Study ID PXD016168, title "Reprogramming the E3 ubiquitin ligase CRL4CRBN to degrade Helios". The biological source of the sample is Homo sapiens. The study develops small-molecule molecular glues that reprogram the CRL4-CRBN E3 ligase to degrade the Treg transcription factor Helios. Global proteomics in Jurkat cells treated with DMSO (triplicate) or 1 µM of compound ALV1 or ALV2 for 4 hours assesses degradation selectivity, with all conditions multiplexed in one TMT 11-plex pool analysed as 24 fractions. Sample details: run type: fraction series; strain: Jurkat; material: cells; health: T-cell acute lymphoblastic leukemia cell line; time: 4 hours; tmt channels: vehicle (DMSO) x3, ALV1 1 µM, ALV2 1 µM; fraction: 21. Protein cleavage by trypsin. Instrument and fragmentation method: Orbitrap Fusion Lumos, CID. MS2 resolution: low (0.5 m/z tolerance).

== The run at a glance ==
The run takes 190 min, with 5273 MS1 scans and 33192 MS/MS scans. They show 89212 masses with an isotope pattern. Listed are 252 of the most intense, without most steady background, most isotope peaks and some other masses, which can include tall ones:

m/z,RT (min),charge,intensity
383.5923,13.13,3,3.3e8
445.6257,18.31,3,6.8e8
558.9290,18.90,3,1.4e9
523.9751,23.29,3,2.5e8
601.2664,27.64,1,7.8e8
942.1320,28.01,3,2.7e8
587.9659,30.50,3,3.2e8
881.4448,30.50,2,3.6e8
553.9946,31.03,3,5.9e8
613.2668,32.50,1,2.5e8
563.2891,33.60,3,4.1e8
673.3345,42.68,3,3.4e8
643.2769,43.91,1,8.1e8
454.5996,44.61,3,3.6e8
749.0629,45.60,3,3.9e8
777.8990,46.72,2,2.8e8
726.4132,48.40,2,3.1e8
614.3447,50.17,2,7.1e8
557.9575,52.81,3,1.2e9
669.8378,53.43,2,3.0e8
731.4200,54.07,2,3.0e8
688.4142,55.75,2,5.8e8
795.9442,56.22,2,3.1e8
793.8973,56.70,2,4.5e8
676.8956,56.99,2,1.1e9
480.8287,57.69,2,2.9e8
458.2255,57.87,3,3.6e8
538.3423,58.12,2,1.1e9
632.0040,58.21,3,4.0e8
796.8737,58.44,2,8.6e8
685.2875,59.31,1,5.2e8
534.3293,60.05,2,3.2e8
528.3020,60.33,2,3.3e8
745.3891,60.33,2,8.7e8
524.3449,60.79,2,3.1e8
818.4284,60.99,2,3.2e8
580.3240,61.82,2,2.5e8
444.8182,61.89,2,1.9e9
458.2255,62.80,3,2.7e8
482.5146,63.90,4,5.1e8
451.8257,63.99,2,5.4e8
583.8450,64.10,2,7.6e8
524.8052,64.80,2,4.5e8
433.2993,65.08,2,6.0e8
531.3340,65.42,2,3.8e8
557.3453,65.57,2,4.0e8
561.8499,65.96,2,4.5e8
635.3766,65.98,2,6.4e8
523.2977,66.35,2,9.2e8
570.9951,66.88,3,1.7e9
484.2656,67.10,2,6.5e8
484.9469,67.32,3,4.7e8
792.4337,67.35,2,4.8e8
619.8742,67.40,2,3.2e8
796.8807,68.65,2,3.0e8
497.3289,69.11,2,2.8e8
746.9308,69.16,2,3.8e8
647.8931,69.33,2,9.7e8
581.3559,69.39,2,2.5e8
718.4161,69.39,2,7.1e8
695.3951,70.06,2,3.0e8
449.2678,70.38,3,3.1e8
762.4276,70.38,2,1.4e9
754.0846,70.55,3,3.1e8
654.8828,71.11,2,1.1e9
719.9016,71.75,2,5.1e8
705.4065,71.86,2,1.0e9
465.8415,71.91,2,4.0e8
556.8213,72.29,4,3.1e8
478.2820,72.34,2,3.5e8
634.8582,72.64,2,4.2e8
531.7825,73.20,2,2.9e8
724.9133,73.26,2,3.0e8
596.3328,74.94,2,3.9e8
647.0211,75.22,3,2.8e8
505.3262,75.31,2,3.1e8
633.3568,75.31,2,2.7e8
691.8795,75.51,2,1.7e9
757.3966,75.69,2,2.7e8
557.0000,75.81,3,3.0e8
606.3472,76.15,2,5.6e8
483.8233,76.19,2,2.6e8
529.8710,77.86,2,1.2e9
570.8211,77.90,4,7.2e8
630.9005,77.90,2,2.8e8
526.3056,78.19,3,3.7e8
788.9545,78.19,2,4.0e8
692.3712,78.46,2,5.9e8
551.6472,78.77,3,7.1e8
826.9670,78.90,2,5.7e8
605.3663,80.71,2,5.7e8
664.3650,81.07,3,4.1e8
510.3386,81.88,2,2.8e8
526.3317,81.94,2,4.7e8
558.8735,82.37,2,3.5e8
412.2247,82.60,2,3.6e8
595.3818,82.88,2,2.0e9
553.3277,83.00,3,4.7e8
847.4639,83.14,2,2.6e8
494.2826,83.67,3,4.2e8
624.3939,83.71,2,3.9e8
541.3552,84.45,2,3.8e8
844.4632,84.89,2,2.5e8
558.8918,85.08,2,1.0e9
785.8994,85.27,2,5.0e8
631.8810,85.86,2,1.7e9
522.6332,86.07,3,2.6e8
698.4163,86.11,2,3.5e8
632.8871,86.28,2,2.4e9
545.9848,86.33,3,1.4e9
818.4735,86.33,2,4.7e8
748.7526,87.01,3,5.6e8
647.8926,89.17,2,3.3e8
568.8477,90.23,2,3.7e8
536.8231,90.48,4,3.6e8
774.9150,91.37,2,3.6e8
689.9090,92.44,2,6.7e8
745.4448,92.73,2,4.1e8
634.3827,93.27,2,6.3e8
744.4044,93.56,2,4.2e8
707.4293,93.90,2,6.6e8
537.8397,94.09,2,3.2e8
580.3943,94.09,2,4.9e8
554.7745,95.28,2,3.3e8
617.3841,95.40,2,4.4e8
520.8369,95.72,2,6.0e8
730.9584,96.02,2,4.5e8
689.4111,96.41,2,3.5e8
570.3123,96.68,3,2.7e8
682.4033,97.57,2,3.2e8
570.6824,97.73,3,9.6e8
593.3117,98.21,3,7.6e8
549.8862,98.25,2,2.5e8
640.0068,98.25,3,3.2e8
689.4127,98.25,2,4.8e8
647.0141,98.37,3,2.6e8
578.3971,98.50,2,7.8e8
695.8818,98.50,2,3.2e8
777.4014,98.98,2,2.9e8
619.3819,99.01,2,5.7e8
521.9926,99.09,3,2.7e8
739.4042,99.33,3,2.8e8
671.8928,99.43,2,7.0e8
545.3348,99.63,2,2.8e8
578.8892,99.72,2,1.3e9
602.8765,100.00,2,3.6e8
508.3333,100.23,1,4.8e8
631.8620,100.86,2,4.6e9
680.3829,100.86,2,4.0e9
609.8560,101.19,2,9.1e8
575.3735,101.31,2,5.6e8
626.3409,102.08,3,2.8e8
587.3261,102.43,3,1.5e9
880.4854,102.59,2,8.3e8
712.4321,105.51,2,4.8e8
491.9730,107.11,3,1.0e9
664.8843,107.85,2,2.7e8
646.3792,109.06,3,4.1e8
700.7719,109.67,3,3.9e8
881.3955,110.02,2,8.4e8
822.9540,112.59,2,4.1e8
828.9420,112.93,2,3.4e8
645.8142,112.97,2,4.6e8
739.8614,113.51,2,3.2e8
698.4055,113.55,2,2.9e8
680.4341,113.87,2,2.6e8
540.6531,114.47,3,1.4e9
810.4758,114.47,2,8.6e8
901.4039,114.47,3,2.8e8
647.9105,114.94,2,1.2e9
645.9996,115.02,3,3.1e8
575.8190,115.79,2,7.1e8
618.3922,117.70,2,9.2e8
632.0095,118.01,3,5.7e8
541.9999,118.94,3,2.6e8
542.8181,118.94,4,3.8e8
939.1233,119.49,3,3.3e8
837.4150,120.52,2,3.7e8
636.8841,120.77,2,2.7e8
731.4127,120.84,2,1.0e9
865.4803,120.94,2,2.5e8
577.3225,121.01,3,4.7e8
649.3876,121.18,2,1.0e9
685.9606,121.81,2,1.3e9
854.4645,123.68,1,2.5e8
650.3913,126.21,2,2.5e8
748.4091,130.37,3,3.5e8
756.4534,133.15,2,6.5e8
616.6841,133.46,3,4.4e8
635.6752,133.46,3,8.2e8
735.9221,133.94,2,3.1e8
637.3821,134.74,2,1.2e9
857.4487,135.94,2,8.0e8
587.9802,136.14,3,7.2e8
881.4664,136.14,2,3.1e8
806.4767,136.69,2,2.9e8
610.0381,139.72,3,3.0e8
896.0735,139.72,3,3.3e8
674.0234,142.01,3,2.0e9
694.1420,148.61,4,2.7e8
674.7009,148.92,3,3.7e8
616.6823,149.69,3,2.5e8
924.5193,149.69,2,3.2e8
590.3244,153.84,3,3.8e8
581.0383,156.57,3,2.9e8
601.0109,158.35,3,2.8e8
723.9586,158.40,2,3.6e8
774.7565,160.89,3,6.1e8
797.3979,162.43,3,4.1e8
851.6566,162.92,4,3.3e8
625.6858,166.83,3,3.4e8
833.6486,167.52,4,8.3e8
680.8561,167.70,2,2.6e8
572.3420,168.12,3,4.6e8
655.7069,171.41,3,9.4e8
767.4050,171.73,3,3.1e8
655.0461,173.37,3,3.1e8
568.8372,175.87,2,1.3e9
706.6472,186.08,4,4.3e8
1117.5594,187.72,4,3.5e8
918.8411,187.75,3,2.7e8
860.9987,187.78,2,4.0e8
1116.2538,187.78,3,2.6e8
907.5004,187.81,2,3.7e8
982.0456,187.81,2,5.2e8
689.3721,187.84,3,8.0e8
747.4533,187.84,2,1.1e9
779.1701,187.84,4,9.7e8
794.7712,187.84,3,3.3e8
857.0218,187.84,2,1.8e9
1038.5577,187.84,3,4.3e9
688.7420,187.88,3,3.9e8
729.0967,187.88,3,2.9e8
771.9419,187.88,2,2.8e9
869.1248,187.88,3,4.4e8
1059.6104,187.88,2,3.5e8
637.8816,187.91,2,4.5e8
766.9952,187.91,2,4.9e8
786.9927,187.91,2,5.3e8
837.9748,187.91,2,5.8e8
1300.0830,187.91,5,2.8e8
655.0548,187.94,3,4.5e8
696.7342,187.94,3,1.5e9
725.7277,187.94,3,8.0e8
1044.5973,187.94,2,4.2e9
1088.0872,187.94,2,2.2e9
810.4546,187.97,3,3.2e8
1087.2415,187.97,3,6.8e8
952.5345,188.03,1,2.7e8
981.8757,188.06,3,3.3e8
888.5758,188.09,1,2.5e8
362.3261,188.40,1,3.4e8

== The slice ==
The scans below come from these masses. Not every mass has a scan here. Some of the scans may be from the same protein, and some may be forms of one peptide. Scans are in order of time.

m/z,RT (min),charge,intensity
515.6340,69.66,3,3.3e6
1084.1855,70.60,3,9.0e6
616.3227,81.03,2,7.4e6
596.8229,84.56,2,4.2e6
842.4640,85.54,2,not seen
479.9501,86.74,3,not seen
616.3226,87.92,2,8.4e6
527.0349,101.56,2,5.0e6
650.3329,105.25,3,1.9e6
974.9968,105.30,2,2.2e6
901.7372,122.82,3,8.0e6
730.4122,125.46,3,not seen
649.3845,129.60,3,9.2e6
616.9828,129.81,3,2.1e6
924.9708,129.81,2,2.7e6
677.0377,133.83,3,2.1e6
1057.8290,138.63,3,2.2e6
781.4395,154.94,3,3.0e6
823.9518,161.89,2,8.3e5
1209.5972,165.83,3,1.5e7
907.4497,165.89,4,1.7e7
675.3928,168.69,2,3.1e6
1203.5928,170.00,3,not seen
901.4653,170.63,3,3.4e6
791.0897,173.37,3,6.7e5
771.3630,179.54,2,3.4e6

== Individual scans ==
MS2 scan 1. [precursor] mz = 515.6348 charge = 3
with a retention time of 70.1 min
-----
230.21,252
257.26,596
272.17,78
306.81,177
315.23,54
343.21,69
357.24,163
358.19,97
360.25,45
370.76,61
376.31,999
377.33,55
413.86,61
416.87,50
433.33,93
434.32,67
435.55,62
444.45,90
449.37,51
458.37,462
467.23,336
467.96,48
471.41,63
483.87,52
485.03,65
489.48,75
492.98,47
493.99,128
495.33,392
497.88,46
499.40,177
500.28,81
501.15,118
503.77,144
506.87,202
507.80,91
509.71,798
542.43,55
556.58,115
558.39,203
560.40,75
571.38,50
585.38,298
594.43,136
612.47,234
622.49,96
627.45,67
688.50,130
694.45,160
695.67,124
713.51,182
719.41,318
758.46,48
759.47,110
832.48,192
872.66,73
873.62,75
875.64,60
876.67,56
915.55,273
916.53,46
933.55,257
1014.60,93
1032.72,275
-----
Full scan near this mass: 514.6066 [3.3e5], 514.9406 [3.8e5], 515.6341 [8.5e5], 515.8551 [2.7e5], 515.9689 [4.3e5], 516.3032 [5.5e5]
Fragment assignments:
- 257.26: y2++
- 306.81: y3++
- 357.24: y4++
- 360.25: b4++
- 376.31: y1
- 377.33: y1 13C
- 413.86: y5++
- 416.87: b5++
- 458.37: b6-H2O++
- 467.23: b6++
- 493.99: y6++
- 495.33: y2-H2O
- 509.71: p-H2O+++
- 542.43: b3-NH3
- 558.39: y7++
- 585.38: b8++
- 594.43: y3-H2O
- 612.47: y3
- 713.51: y4
- 719.41: b4
- 832.48: b5
- 915.55: b6-H2O
- 933.55: b6
- 1014.60: b7-H2O
- 1032.72: b7
Match: [TMT6plex]-SIQ[Deamidated]C[Carbamidomethyl]LTVHK[TMT6plex] (prob. 0.98)
From: WD repeat-containing protein 1 (WDR1, O75083)

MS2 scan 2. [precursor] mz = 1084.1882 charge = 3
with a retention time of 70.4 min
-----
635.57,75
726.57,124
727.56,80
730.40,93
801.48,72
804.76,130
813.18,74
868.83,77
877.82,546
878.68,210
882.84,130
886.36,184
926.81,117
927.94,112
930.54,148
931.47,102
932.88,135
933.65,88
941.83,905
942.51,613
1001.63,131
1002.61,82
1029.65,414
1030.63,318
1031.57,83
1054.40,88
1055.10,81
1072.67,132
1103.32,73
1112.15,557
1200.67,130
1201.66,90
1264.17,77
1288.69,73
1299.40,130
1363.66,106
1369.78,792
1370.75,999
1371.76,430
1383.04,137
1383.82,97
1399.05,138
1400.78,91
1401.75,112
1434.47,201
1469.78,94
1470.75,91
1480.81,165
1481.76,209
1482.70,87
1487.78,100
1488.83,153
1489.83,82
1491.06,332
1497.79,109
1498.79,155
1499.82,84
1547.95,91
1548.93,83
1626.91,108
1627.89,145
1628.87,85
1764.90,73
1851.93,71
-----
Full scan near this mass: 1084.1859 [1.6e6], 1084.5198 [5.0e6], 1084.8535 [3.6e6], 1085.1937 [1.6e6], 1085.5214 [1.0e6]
Fragment assignments:
- 726.57: y8
- 730.40: b5
- 801.48: b6
- 813.18: b14++
- 877.82: b15++
- 882.84: y17++
- 930.54: b7
- 931.47: b7 13C
- 941.83: b16++
- 942.51: y10
- 1001.63: b8
- 1002.61: b8 13C
- 1029.65: y11
- 1030.63: y11 13C
- 1054.40: b18++
- 1072.67: b9
- 1200.67: b10
- 1201.66: b10 13C
- 1369.78: y14
- 1400.78: b12
- 1469.78: b13-H2O
- 1480.81: y15-NH3
- 1487.78: b13
- 1497.79: y15
- 1626.91: y16
Match: [TMT6plex]-EENAGAEAAQSLSHEQPQDSSEAGAAALPR (prob. 0.99)
From: Protein TASOR (TASOR, Q9UK61)

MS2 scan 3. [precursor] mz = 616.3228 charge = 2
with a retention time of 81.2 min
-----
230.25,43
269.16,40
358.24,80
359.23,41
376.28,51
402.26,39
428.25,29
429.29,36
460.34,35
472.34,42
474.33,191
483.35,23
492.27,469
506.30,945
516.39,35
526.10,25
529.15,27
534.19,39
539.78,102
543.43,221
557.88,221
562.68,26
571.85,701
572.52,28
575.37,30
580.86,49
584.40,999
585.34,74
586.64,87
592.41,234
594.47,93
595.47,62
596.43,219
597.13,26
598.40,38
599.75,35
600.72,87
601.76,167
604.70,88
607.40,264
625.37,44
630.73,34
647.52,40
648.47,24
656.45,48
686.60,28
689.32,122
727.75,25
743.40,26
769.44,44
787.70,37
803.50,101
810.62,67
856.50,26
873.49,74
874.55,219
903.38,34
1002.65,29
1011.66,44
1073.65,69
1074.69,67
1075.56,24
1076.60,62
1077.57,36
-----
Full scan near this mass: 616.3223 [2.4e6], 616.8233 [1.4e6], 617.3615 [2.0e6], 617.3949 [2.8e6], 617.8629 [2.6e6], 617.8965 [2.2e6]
Fragment assignments:
- 358.24: y3
- 429.29: y4
- 506.30: b7++
- 543.43: b3
- 571.85: b8++
- 607.40: p-H2O++
- 656.45: b4
- 689.32: y6
- 803.50: b5
- 856.50: b6-H2O
- 874.55: b6
- 903.38: y8
- 1011.66: b7
Match: [TMT6plex]-VVDLM[Oxidation]AHMA (prob. 0.99)
From: Glyceraldehyde-3-phosphate dehydrogenase (GAPDH, P04406)

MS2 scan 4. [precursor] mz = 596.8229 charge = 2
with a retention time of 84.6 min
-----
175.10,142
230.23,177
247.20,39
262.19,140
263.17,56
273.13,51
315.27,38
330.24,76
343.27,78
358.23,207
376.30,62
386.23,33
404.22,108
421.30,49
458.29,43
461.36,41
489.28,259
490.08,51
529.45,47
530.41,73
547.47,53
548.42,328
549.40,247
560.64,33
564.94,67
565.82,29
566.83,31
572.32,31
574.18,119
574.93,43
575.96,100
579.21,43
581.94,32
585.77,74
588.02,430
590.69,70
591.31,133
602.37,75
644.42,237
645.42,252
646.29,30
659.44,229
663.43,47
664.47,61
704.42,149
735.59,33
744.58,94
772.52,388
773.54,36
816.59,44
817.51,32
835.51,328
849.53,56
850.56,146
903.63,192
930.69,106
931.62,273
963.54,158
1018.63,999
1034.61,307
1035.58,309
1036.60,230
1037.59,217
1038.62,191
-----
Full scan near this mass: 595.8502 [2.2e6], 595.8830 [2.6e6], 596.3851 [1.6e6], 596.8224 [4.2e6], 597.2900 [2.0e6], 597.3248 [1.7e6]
Fragment assignments:
- 175.10: y1
- 273.13: y2-NH3
- 330.24: a1
- 358.23: b1
- 404.22: y3-NH3
- 421.30: y3
- 461.36: a2
- 489.28: b2
- 490.08: b2 13C
- 588.02: p-H2O++
- 591.31: y5
- 602.37: b3
- 659.44: b4
- 704.42: y6
- 772.52: b5
- 773.54: b5 13C
- 835.51: y7
- 903.63: b6
- 1018.63: b7
Match: [TMT6plex]-QMLGIMDR (prob. 0.99)
From: ATP-dependent RNA helicase DHX8 (DHX8, Q14562)

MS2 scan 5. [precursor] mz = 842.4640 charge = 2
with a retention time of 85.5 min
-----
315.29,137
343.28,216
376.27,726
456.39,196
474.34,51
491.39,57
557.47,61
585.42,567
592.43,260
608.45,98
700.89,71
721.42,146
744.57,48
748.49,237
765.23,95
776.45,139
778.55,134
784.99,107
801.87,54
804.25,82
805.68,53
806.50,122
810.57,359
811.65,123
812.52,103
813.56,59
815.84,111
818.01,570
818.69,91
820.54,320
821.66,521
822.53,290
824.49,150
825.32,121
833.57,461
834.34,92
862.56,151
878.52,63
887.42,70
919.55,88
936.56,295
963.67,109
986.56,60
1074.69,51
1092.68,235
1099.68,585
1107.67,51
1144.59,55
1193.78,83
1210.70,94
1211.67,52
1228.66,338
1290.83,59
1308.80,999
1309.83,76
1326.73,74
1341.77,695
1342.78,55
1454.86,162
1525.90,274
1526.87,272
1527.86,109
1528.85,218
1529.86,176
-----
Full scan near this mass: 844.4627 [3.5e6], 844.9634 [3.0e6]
Fragment assignments:
- 315.29: a1
- 343.28: b1
- 376.27: y1
- 456.39: b2
- 474.34: y2-NH3
- 491.39: y2
- 557.47: a3
- 585.42: b3
- 592.43: y3
- 721.42: y4
- 748.49: b4
- 822.53: y5
- 833.57: p-H2O++
- 862.56: b5
- 919.55: y6-NH3
- 936.56: y6
- 963.67: b6
- 1074.69: b7-H2O
- 1092.68: b7
- 1099.68: y7
- 1193.78: b8
- 1210.70: y8-H2O
- 1228.66: y8
- 1290.83: b9-H2O
- 1308.80: b9
- 1309.83: b9 13C
- 1341.77: y9
- 1342.78: y9 13C
Match: [TMT6plex]-ILEYNTETDK[TMT6plex] (prob. 0.99)
From: Kelch-like protein 7 (KLHL7, Q8IXQ5)

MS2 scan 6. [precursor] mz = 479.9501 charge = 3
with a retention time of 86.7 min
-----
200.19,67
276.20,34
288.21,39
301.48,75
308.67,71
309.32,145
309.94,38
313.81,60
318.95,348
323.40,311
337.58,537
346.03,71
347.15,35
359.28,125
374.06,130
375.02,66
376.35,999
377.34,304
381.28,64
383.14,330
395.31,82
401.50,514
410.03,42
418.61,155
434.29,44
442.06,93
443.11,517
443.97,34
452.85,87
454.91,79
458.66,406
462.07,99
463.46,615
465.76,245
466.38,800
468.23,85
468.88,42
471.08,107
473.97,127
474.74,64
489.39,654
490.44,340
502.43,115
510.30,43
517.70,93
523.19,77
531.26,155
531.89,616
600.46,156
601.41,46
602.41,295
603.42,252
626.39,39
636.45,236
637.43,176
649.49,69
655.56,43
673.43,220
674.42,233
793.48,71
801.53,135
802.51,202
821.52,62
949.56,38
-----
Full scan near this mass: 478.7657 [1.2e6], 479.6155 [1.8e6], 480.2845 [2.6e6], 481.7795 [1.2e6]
Fragment assignments: no assignments
Match: no reliable match

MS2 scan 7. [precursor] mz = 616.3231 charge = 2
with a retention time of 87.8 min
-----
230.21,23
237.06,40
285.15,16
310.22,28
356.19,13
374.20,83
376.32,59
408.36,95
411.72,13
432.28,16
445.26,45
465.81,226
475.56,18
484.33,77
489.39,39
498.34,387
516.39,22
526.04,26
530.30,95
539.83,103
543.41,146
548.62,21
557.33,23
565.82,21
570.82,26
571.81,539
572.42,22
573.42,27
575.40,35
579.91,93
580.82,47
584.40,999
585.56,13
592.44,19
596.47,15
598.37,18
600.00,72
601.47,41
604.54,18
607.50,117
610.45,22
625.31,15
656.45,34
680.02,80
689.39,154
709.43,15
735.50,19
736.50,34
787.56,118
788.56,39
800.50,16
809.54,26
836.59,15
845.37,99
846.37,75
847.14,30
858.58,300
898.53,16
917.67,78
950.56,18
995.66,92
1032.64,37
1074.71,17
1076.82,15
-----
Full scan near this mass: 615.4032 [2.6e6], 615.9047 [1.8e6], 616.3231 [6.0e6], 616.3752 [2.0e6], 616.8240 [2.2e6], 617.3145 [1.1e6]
The same precursor as scan 3, but 7 min later. A modification may sit on another residue here, which would move the fragments between the two sites. Shared peaks include that scan's b3, b4, b8++ and y6.
Fragment assignments:
- 237.06: y2
- 374.20: y3
- 445.26: y4
- 498.34: b7++
- 543.41: b3
- 571.81: b8++
- 607.50: p-H2O++
- 656.45: b4
- 689.39: y6
- 787.56: b5
- 788.56: b5 13C
- 858.58: b6
- 995.66: b7
Match: [TMT6plex]-VVDLMAHM[Oxidation]A (prob. 0.99)
From: Glyceraldehyde-3-phosphate dehydrogenase (GAPDH, P04406)

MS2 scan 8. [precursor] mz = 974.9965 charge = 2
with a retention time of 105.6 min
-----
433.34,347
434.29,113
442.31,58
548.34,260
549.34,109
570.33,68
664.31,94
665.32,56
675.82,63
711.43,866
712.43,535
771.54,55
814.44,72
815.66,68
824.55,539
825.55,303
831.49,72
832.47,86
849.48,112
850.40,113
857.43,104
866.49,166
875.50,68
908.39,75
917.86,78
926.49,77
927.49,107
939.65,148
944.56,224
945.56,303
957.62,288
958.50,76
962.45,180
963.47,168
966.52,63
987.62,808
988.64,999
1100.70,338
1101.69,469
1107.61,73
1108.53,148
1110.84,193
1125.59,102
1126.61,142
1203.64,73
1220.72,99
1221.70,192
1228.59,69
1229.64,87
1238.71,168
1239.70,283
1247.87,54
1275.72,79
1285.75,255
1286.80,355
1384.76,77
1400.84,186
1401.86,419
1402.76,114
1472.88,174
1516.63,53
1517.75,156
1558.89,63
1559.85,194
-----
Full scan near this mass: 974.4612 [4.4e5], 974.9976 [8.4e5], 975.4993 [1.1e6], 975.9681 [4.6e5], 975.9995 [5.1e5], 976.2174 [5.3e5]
Fragment assignments:
- 433.34: y2
- 434.29: y2 13C
- 548.34: y3
- 549.34: b6
- 664.31: b7
- 711.43: y4
- 824.55: y5
- 825.55: y5 13C
- 831.49: b9-H2O
- 832.47: b9-NH3
- 849.48: b9
- 944.56: b10-H2O
- 962.45: b10
- 987.62: y6
- 1100.70: y7
- 1107.61: b11-H2O
- 1108.53: b11-NH3
- 1125.59: b11
- 1220.72: b12-H2O
- 1221.70: b12-NH3
- 1238.71: b12
- 1285.75: y9
- 1384.76: b13-NH3
- 1400.84: y10
- 1401.86: b13
- 1402.76: b13 13C
- 1516.63: b14
- 1558.89: y12
Match: FATASADGQIYIYDGK[TMT6plex] (prob. 0.99)
From: WD repeat-containing protein 1 (WDR1, O75083)

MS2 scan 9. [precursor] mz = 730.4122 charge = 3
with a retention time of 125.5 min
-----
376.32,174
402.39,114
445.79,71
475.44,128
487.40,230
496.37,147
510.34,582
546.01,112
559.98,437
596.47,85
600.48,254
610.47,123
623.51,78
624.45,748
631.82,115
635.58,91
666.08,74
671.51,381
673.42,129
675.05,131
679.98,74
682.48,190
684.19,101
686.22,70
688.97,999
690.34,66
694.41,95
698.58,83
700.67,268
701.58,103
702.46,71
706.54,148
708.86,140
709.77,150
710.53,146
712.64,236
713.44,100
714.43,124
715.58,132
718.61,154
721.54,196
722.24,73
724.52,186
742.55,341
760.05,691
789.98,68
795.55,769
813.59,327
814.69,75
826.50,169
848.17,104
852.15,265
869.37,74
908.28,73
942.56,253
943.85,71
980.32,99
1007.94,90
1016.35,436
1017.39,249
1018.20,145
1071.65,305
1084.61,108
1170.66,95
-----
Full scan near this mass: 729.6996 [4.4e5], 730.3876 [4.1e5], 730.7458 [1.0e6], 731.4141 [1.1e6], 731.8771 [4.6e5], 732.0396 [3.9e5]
Fragment assignments:
- 402.39: b3++
- 445.79: b4++
- 487.40: y4
- 510.34: b5++
- 559.98: b6++
- 600.48: y5
- 624.45: b7++
- 671.51: y6
- 679.98: b8-H2O++
- 688.97: b8++
- 715.58: b9-H2O++
- 742.55: y7
- 760.05: b10++
- 795.55: b11++
- 813.59: y8
- 814.69: y8 13C
- 852.15: b12++
- 942.56: y9
- 1071.65: y10
- 1170.66: y11
Match: [TMT6plex]-K[TMT6plex]SESEVEEAAAIIAQR (prob. 0.99)
From: Drebrin (DBN1, Q16643)

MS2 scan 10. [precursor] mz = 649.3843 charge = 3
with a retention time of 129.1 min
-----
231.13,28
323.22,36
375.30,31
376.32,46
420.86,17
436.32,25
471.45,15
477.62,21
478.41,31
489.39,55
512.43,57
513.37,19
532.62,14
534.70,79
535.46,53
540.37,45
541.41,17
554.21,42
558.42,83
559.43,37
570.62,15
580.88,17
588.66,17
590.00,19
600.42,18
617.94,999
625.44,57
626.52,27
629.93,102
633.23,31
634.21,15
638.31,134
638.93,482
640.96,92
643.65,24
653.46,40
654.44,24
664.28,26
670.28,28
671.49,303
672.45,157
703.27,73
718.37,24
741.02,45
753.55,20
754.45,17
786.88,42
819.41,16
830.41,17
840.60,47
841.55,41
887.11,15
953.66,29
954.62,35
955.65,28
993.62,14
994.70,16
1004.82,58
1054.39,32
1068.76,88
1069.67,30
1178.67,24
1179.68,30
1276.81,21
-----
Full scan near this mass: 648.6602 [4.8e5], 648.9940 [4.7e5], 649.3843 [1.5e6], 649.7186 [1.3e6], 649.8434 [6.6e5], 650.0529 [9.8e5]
Fragment assignments:
- 375.30: y3
- 512.43: y4
- 513.37: y4 13C
- 540.37: b3-H2O
- 541.41: b3-H2O 13C
- 558.42: b3
- 559.43: b3 13C
- 625.44: y5
- 626.52: y5 13C
- 638.31: y11++
- 653.46: b4-H2O
- 671.49: b4
- 672.45: b4 13C
- 840.60: y7
- 953.66: y8
- 993.62: b7
- 1178.67: y10
Match: [TMT6plex]-IQSIPPQLSQLHSLR (prob. 0.99)
From: Leucine-rich repeat-containing protein 58 (LRRC58, Q96CX6)

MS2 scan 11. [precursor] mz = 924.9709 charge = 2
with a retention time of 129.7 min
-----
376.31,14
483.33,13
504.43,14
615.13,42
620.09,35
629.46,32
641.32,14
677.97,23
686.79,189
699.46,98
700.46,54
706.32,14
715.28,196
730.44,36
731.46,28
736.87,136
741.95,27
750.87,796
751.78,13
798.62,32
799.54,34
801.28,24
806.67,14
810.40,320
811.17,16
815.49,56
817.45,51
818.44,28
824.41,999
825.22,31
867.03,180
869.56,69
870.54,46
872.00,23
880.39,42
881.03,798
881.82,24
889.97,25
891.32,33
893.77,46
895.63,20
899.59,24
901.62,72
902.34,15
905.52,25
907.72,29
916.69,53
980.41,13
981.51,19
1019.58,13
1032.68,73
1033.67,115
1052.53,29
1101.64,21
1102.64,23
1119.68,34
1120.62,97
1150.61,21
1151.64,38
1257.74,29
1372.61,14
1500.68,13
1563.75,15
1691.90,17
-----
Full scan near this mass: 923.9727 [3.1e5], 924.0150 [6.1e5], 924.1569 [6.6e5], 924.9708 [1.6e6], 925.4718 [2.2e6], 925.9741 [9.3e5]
Fragment assignments:
- 483.33: b3
- 686.79: b11++
- 699.46: b5
- 700.46: b5 13C
- 715.28: b12++
- 730.44: y7
- 750.87: b13++
- 798.62: b6
- 799.54: y8-H2O
- 817.45: y8
- 818.44: y8 13C
- 869.56: b7
- 870.54: b7 13C
- 1032.68: b8
- 1033.67: y10-H2O
- 1101.64: b9-H2O
- 1102.64: b9-NH3
- 1119.68: b9
- 1150.61: y11
Match: [TMT6plex]-GPVTDVAYSHDGAFLA (prob. 0.99)
From: WD repeat-containing protein 1 (WDR1, O75083)

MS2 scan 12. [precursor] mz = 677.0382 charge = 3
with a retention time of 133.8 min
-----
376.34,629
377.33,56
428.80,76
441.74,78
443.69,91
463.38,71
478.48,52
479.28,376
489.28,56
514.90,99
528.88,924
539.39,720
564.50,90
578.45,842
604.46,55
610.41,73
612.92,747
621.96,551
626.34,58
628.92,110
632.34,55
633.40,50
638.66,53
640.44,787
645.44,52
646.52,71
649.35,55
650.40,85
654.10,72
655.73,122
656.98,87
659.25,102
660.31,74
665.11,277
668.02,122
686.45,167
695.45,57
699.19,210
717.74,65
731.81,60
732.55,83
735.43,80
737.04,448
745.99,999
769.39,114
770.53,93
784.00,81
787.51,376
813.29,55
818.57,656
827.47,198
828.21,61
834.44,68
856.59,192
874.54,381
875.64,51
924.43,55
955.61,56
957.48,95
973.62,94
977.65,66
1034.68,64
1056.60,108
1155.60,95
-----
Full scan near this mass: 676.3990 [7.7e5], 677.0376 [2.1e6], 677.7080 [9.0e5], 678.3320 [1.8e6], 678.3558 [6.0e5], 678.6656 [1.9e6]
Fragment assignments:
- 376.34: y1
- 377.33: y1 13C
- 443.69: b5++
- 479.28: b6++
- 528.88: b7++
- 539.39: y2
- 578.45: b8++
- 612.92: b9-H2O++
- 621.96: b9++
- 626.34: b3
- 640.44: y3
- 654.10: y9++
- 686.45: b10-H2O++
- 737.04: b11-H2O++
- 745.99: b11++
- 787.51: y4
- 818.57: b12-H2O++
- 827.47: b12++
- 856.59: y5-H2O
- 874.54: y5
- 875.64: y5 13C
- 955.61: y6-H2O
- 957.48: b6
- 973.62: y6
- 1056.60: b7
- 1155.60: b8
Match: [TMT6plex]-HVC[Carbamidomethyl]PYAVVSFTYK[TMT6plex] (prob. 0.99)
From: Protein TASOR (TASOR, Q9UK61)

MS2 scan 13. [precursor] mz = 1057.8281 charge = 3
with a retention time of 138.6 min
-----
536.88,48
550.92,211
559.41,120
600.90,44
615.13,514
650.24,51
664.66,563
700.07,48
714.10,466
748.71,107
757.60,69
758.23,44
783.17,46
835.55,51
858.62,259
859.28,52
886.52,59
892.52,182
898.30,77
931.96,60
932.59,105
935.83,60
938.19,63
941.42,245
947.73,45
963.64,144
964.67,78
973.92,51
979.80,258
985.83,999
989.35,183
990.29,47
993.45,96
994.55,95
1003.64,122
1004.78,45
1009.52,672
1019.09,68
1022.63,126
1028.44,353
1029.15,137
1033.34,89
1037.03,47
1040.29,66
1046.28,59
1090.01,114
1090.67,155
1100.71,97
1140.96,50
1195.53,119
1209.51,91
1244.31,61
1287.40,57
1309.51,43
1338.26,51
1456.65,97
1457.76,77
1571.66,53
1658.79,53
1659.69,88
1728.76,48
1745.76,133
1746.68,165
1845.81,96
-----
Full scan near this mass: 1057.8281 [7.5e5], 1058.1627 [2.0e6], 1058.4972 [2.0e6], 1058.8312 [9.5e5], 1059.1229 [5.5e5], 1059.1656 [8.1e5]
Fragment assignments:
- 550.92: b8++
- 615.13: b9++
- 664.66: b10++
- 714.10: b11++
- 757.60: b12++
- 858.62: b14++
- 892.52: y9
- 931.96: b15++
- 963.64: b7
- 964.67: b7 13C
- 985.83: b25+++
- 989.35: b16++
- 993.45: y10
- 1009.52: b26+++
- 1028.44: b27+++
- 1090.01: b18++
- 1100.71: b8
- 1195.53: y12
- 1209.51: b20++
- 1309.51: y13
- 1456.65: y14
- 1457.76: y14 13C
- 1571.66: y15
- 1658.79: y16
- 1728.76: y17-NH3
- 1745.76: y17
- 1746.68: y17 13C
Match: [TMT6plex]-GILGYTEHQVVSSDFNSDTHSSTFDAGA (prob. 0.90)
From: Glyceraldehyde-3-phosphate dehydrogenase (GAPDH, P04406)

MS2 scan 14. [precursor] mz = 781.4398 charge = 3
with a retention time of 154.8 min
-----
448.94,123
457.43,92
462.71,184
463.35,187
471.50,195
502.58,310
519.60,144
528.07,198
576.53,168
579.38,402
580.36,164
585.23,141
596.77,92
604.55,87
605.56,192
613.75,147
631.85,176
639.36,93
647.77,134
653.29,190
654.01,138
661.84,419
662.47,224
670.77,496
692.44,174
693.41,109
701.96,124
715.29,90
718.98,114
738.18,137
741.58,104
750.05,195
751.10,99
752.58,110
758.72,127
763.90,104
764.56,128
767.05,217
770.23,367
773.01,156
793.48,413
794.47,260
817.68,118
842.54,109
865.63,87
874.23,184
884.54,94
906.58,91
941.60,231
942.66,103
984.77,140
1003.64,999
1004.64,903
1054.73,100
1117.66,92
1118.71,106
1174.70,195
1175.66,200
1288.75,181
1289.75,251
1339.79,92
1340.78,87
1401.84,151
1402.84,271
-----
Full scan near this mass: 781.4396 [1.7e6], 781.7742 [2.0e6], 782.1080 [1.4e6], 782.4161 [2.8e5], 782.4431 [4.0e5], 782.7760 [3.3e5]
Fragment assignments:
- 471.50: b7++
- 502.58: y8++
- 528.07: b8++
- 579.38: y4
- 580.36: y4 13C
- 585.23: b9++
- 604.55: b10-H2O++
- 613.75: b10++
- 670.77: b11++
- 692.44: y5
- 718.98: b12++
- 793.48: y6
- 794.47: y6 13C
- 842.54: b6
- 906.58: y7
- 941.60: b7
- 942.66: b7 13C
- 1003.64: y8
- 1054.73: b8
- 1117.66: y9
- 1174.70: y10
- 1288.75: y11
- 1339.79: b11
- 1340.78: b11 13C
- 1401.84: y12
Match: AENGK[TMT6plex]LVINGNPITIFQER (prob. 0.99)
From: Glyceraldehyde-3-phosphate dehydrogenase (GAPDH, P04406)

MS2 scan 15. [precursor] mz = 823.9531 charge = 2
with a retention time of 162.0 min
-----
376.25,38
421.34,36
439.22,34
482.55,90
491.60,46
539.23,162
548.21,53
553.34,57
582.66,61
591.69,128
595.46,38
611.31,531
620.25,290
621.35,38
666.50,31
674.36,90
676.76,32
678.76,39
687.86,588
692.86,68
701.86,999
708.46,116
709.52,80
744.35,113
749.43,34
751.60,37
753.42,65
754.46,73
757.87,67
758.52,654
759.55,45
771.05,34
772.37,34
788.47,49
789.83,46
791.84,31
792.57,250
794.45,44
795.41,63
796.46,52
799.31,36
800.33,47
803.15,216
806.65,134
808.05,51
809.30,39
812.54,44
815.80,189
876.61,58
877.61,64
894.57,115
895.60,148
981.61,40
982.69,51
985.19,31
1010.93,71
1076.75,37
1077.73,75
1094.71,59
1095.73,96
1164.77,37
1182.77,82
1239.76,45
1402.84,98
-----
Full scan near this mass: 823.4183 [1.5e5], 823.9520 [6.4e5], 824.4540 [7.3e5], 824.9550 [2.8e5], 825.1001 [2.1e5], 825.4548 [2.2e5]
Fragment assignments:
- 482.55: b2 or b7-H2O++
- 553.34: y5
- 591.69: b9++
- 595.46: b3
- 620.25: b10++
- 666.50: y6
- 701.86: b11++
- 708.46: b4
- 753.42: y7
- 795.41: b5
- 815.80: p-NH3++
- 876.61: b6-H2O
- 894.57: b6
- 981.61: b7
- 1076.75: b8-H2O
- 1094.71: b8
Match: [TMT6plex]-DHLLSVSLSGYIN (prob. 0.99)
From: WD repeat-containing protein 1 (WDR1, O75083)

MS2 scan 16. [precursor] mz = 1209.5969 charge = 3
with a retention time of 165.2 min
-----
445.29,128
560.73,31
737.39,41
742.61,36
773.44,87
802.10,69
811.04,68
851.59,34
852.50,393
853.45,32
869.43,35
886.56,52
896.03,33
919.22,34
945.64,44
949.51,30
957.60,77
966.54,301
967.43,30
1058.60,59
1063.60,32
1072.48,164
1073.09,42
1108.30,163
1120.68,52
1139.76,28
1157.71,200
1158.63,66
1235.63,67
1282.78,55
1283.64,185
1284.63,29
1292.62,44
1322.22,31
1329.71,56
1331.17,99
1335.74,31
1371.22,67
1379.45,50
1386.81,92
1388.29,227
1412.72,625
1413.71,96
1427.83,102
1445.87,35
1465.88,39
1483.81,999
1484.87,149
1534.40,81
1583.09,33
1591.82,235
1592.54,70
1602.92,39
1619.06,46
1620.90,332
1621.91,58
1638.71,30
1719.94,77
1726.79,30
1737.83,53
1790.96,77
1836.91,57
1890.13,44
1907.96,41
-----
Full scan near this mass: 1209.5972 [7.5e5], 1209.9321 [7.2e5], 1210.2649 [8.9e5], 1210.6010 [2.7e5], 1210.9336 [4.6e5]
Fragment assignments:
- 445.29: y4
- 737.39: b4
- 742.61: y16++
- 773.44: y8
- 802.10: y17-H2O++
- 811.04: y17++
- 851.59: y18-H2O++
- 852.50: b5
- 853.45: b5 13C
- 886.56: y9
- 896.03: y19++
- 945.64: y20++
- 949.51: b6-NH3
- 957.60: y10
- 966.54: b6
- 967.43: b6 13C
- 1063.60: b7
- 1072.48: b17++
- 1108.30: y23++
- 1120.68: b8
- 1139.76: y12-H2O
- 1157.71: y12
- 1158.63: y12 13C
- 1235.63: b21++
- 1282.78: y26++
- 1283.64: b9
- 1284.63: b9 13C
- 1322.22: y27-H2O++
- 1329.71: y14
- 1331.17: y27++
- 1335.74: b23++
- 1371.22: b24++
- 1379.45: y28-H2O++
- 1386.81: y15
- 1388.29: y28++
- 1412.72: b10
- 1413.71: b10 13C
- 1427.83: b25++
- 1445.87: y29++
- 1465.88: y16-H2O
- 1483.81: y16
- 1534.40: b28++
- 1591.82: b29++
- 1602.92: y17-H2O
- 1620.90: y17
- 1621.91: y17 13C
- 1638.71: b12
- 1719.94: y18
- 1737.83: b13
- 1790.96: y19
- 1836.91: b14
- 1890.13: y20
- 1907.96: b15
Match: [TMT6plex]-C[Carbamidomethyl]FSIDNPGYEPEVVAVHPGGDTVAIGGVDGNVR (prob. 0.99)
From: WD repeat-containing protein 1 (WDR1, O75083)

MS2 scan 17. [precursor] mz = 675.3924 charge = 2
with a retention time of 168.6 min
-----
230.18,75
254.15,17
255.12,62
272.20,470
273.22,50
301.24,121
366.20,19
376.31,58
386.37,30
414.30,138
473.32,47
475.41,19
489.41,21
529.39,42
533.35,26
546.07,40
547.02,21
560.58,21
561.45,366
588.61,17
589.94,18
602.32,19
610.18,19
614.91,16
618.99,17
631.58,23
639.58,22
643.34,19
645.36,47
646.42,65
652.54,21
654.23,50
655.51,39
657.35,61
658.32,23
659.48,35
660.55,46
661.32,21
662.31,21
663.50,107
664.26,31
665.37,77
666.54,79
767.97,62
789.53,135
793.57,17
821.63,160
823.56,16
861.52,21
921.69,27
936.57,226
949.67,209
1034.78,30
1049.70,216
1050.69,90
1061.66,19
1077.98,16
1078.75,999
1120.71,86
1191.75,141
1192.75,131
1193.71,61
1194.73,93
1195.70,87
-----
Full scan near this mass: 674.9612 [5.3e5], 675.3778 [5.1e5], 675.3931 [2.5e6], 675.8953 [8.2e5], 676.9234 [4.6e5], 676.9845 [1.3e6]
Fragment assignments:
- 272.20: y2
- 301.24: b1
- 386.37: a2
- 414.30: b2
- 529.39: y4
- 533.35: a3
- 561.45: b3
- 659.48: y5-NH3
- 666.54: p-H2O++
- 789.53: y6
- 821.63: b5
- 921.69: a6
- 936.57: y7
- 949.67: b6
- 1049.70: y8
- 1050.69: y8 13C
- 1061.66: b7-NH3
- 1078.75: b7
Match: [TMT6plex]-ALFLFQEPR (prob. 0.99)
From: Protein TASOR (TASOR, Q9UK61)

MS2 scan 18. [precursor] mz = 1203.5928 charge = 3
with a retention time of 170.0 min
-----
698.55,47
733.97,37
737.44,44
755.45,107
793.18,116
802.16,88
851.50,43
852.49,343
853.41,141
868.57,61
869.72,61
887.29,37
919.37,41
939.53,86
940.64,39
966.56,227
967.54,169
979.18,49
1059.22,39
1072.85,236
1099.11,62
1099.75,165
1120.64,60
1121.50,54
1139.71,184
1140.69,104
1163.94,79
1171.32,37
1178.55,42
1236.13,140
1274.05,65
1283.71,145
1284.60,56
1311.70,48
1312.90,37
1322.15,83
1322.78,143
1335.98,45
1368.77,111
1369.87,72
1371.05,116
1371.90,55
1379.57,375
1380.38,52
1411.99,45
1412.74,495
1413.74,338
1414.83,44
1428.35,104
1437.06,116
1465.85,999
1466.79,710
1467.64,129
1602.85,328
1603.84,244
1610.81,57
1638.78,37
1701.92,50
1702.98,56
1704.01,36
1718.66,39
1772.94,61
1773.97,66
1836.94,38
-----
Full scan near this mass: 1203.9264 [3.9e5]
Relative to scan 16, the neutral mass is about 18.01 Da lighter. Recurring here: that scan's b5, b6, b8, b9, b10, b12, b14 and b17++. Shifted by that mass: scan 16's y8 to 755.45, y9 to 868.57, y10 to 939.53, y12 to 1139.71, y14 to 1311.70.
Fragment assignments:
- 698.55: y7
- 755.45: y8
- 793.18: y17-H2O++
- 802.16: y17++
- 852.49: b5
- 853.41: b5 13C
- 868.57: y9
- 887.29: y19++
- 939.53: y10
- 940.64: y10 13C
- 966.56: b6
- 967.54: b6 13C
- 1072.85: b17++
- 1099.11: y23++
- 1120.64: b8
- 1139.71: y12
- 1140.69: y12 13C
- 1163.94: y24++
- 1283.71: b9
- 1284.60: b9 13C
- 1311.70: y14
- 1322.15: y27++
- 1368.77: y15
- 1369.87: y15 13C
- 1371.05: b24++ or y28-NH3++
- 1379.57: y28++
- 1412.74: b10
- 1413.74: b10 13C
- 1437.06: y29++
- 1465.85: y16
- 1466.79: y16 13C
- 1602.85: y17
- 1603.84: y17 13C
- 1638.78: b12
- 1701.92: y18
- 1702.98: y18 13C
- 1772.94: y19
- 1773.97: y19 13C
- 1836.94: b14
Match: [TMT6plex]-C[Carbamidomethyl]FSIDNPGYEPEVVAVHPGGDTVAIGGVD[Dehydrated]GNVR (prob. 0.80)
From: WD repeat-containing protein 1 (WDR1, O75083), if the peptide is right

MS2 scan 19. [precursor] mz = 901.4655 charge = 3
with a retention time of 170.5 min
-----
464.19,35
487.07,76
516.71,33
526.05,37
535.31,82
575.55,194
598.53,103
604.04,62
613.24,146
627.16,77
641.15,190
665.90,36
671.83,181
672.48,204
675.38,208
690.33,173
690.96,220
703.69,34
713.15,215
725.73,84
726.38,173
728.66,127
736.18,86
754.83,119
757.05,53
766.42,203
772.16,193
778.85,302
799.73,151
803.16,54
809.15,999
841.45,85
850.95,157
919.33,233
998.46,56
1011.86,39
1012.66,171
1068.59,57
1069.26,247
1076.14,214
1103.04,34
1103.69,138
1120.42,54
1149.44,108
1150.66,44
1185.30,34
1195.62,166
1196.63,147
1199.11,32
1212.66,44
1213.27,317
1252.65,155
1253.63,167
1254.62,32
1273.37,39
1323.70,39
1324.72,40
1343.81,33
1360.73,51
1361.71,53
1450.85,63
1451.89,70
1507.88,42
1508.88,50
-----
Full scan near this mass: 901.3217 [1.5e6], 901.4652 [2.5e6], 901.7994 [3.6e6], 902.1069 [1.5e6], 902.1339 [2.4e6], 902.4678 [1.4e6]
Fragment assignments:
- 535.31: b6++
- 613.24: b13+++
- 671.83: b9++
- 675.38: b14+++
- 728.66: b10++
- 809.15: b17+++
- 841.45: b12-H2O++ or b18+++
- 850.95: b12++
- 919.33: b13++
- 1068.59: b15++
- 1212.66: b17++
- 1324.72: b9-H2O
- 1360.73: y10
- 1361.71: y10 13C
Match: [TMT6plex]-QEGAK[TMT6plex]PTGDLPFHWIC[Carbamidomethyl]QPY (prob. 0.99)
From: tRNA-dihydrouridine(16/17) synthase [NAD(P)(+)]-like (DUS1L, Q6P1R4)

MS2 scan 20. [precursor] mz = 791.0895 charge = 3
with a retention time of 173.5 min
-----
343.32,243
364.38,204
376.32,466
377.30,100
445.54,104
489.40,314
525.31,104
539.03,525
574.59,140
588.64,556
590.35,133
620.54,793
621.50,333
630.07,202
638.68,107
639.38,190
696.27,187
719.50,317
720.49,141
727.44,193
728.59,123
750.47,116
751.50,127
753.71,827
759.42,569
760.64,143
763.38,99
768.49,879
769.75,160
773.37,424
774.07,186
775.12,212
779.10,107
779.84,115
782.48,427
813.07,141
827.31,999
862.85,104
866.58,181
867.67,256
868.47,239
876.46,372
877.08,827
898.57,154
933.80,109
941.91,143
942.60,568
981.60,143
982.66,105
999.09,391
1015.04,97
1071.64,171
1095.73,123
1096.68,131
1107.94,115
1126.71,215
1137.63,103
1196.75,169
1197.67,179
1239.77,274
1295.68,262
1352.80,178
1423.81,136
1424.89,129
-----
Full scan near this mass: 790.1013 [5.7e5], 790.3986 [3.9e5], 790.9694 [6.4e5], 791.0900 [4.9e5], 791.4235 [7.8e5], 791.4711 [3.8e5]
Fragment assignments:
- 364.38: b5++
- 376.32: y1
- 377.30: y1 13C
- 489.40: y2
- 539.03: b8++
- 588.64: b9++
- 590.35: b4
- 620.54: y3
- 621.50: y3 13C
- 630.07: b10-H2O++
- 719.50: y4
- 720.49: y4 13C
- 727.44: b5
- 753.71: b12++
- 827.31: b13++
- 866.58: y5
- 867.67: b14-H2O++
- 876.46: b14++
- 941.91: b15++
- 981.60: y6
- 982.66: y6 13C
- 1095.73: y7
- 1196.75: y8
- 1295.68: y9
Match: [TMT6plex]-GGFVHYGEVTNDFVMLK[TMT6plex] (prob. 0.99)
From: Large ribosomal subunit protein uL3 (RPL3, P39023)

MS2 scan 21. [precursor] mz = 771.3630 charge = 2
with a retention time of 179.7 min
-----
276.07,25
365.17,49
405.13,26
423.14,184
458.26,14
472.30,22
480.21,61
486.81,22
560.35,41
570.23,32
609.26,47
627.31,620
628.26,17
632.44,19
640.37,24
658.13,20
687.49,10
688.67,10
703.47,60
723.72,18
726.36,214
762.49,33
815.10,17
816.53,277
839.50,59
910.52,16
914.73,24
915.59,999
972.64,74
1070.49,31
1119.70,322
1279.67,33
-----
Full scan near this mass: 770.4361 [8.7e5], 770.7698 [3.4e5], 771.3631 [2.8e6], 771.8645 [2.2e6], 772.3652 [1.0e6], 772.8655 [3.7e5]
Fragment assignments:
- 405.13: y3-H2O
- 423.14: y3
- 472.30: b2
- 570.23: y4
- 609.26: y5-H2O
- 627.31: y5
- 628.26: y5 13C
- 632.44: b3
- 703.47: b4
- 726.36: y6
- 762.49: p-H2O++
- 816.53: b5
- 839.50: y7
- 915.59: b6
- 972.64: b7
- 1070.49: y9
- 1119.70: b8
- 1279.67: b9
Match: [TMT6plex]-EIC[Carbamidomethyl]ALVGFC[Carbamidomethyl]DE (prob. 0.99)
From: Prosaposin (PSAP, P07602)

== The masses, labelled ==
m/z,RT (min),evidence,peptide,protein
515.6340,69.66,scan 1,[TMT6plex]-SIQ[Deamidated]C[Carbamidomethyl]LTVHK[TMT6plex],WDR1
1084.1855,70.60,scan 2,[TMT6plex]-EENAGAEAAQSLSHEQPQDSSEAGAAALPR,TASOR
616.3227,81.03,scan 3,[TMT6plex]-VVDLM[Oxidation]AHMA,GAPDH
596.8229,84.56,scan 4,[TMT6plex]-QMLGIMDR,DHX8
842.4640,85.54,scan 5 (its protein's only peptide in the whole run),[TMT6plex]-ILEYNTETDK[TMT6plex],KLHL7 (rests on one peptide)
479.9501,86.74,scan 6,not assigned,-
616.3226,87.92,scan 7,[TMT6plex]-VVDLMAHM[Oxidation]A,GAPDH
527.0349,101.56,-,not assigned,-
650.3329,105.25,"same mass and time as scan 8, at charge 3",FATASADGQIYIYDGK[TMT6plex],WDR1
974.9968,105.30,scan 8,FATASADGQIYIYDGK[TMT6plex],WDR1
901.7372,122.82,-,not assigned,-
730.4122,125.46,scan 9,[TMT6plex]-K[TMT6plex]SESEVEEAAAIIAQR,DBN1
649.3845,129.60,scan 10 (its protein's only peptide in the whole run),[TMT6plex]-IQSIPPQLSQLHSLR,LRRC58 (rests on one peptide)
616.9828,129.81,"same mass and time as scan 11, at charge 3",[TMT6plex]-GPVTDVAYSHDGAFLA,WDR1
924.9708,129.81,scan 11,[TMT6plex]-GPVTDVAYSHDGAFLA,WDR1
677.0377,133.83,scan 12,[TMT6plex]-HVC[Carbamidomethyl]PYAVVSFTYK[TMT6plex],TASOR
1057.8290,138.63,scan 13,[TMT6plex]-GILGYTEHQVVSSDFNSDTHSSTFDAGA,GAPDH
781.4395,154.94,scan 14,AENGK[TMT6plex]LVINGNPITIFQER,GAPDH
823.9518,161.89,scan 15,[TMT6plex]-DHLLSVSLSGYIN,WDR1
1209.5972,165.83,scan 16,[TMT6plex]-C[Carbamidomethyl]FSIDNPGYEPEVVAVHPGGDTVAIGGVDGNVR,WDR1
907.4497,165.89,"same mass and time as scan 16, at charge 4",[TMT6plex]-C[Carbamidomethyl]FSIDNPGYEPEVVAVHPGGDTVAIGGVDGNVR,WDR1
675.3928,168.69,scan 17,[TMT6plex]-ALFLFQEPR,TASOR
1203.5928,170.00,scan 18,[TMT6plex]-C[Carbamidomethyl]FSIDNPGYEPEVVAVHPGGDTVAIGGVD[Dehydrated]GNVR (uncertain),"WDR1, if the peptide is right"
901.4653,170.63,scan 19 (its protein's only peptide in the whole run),[TMT6plex]-QEGAK[TMT6plex]PTGDLPFHWIC[Carbamidomethyl]QPY,DUS1L (rests on one peptide)
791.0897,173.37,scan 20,[TMT6plex]-GGFVHYGEVTNDFVMLK[TMT6plex],RPL3
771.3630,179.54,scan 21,[TMT6plex]-EIC[Carbamidomethyl]ALVGFC[Carbamidomethyl]DE,PSAP

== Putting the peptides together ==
- Scans 1, 8, 11, 15 and 16: 5 peptides of WD repeat-containing protein 1 (WDR1, O75083). These scans cover residues 204-219, 290-302, 322-330, 438-470 and 490-505 of its 606 residues. Scan 18 may belong here too.
- Scans 2, 12 and 17: 3 peptides of Protein TASOR (TASOR, Q9UK61). These scans cover residues 58-87, 316-328 and 492-500 of its 1670 residues.
- Scans 3, 7, 13 and 14: 3 peptides of Glyceraldehyde-3-phosphate dehydrogenase (GAPDH, P04406). These scans cover residues 62-80, 272-299 and 324-332 of its 335 residues.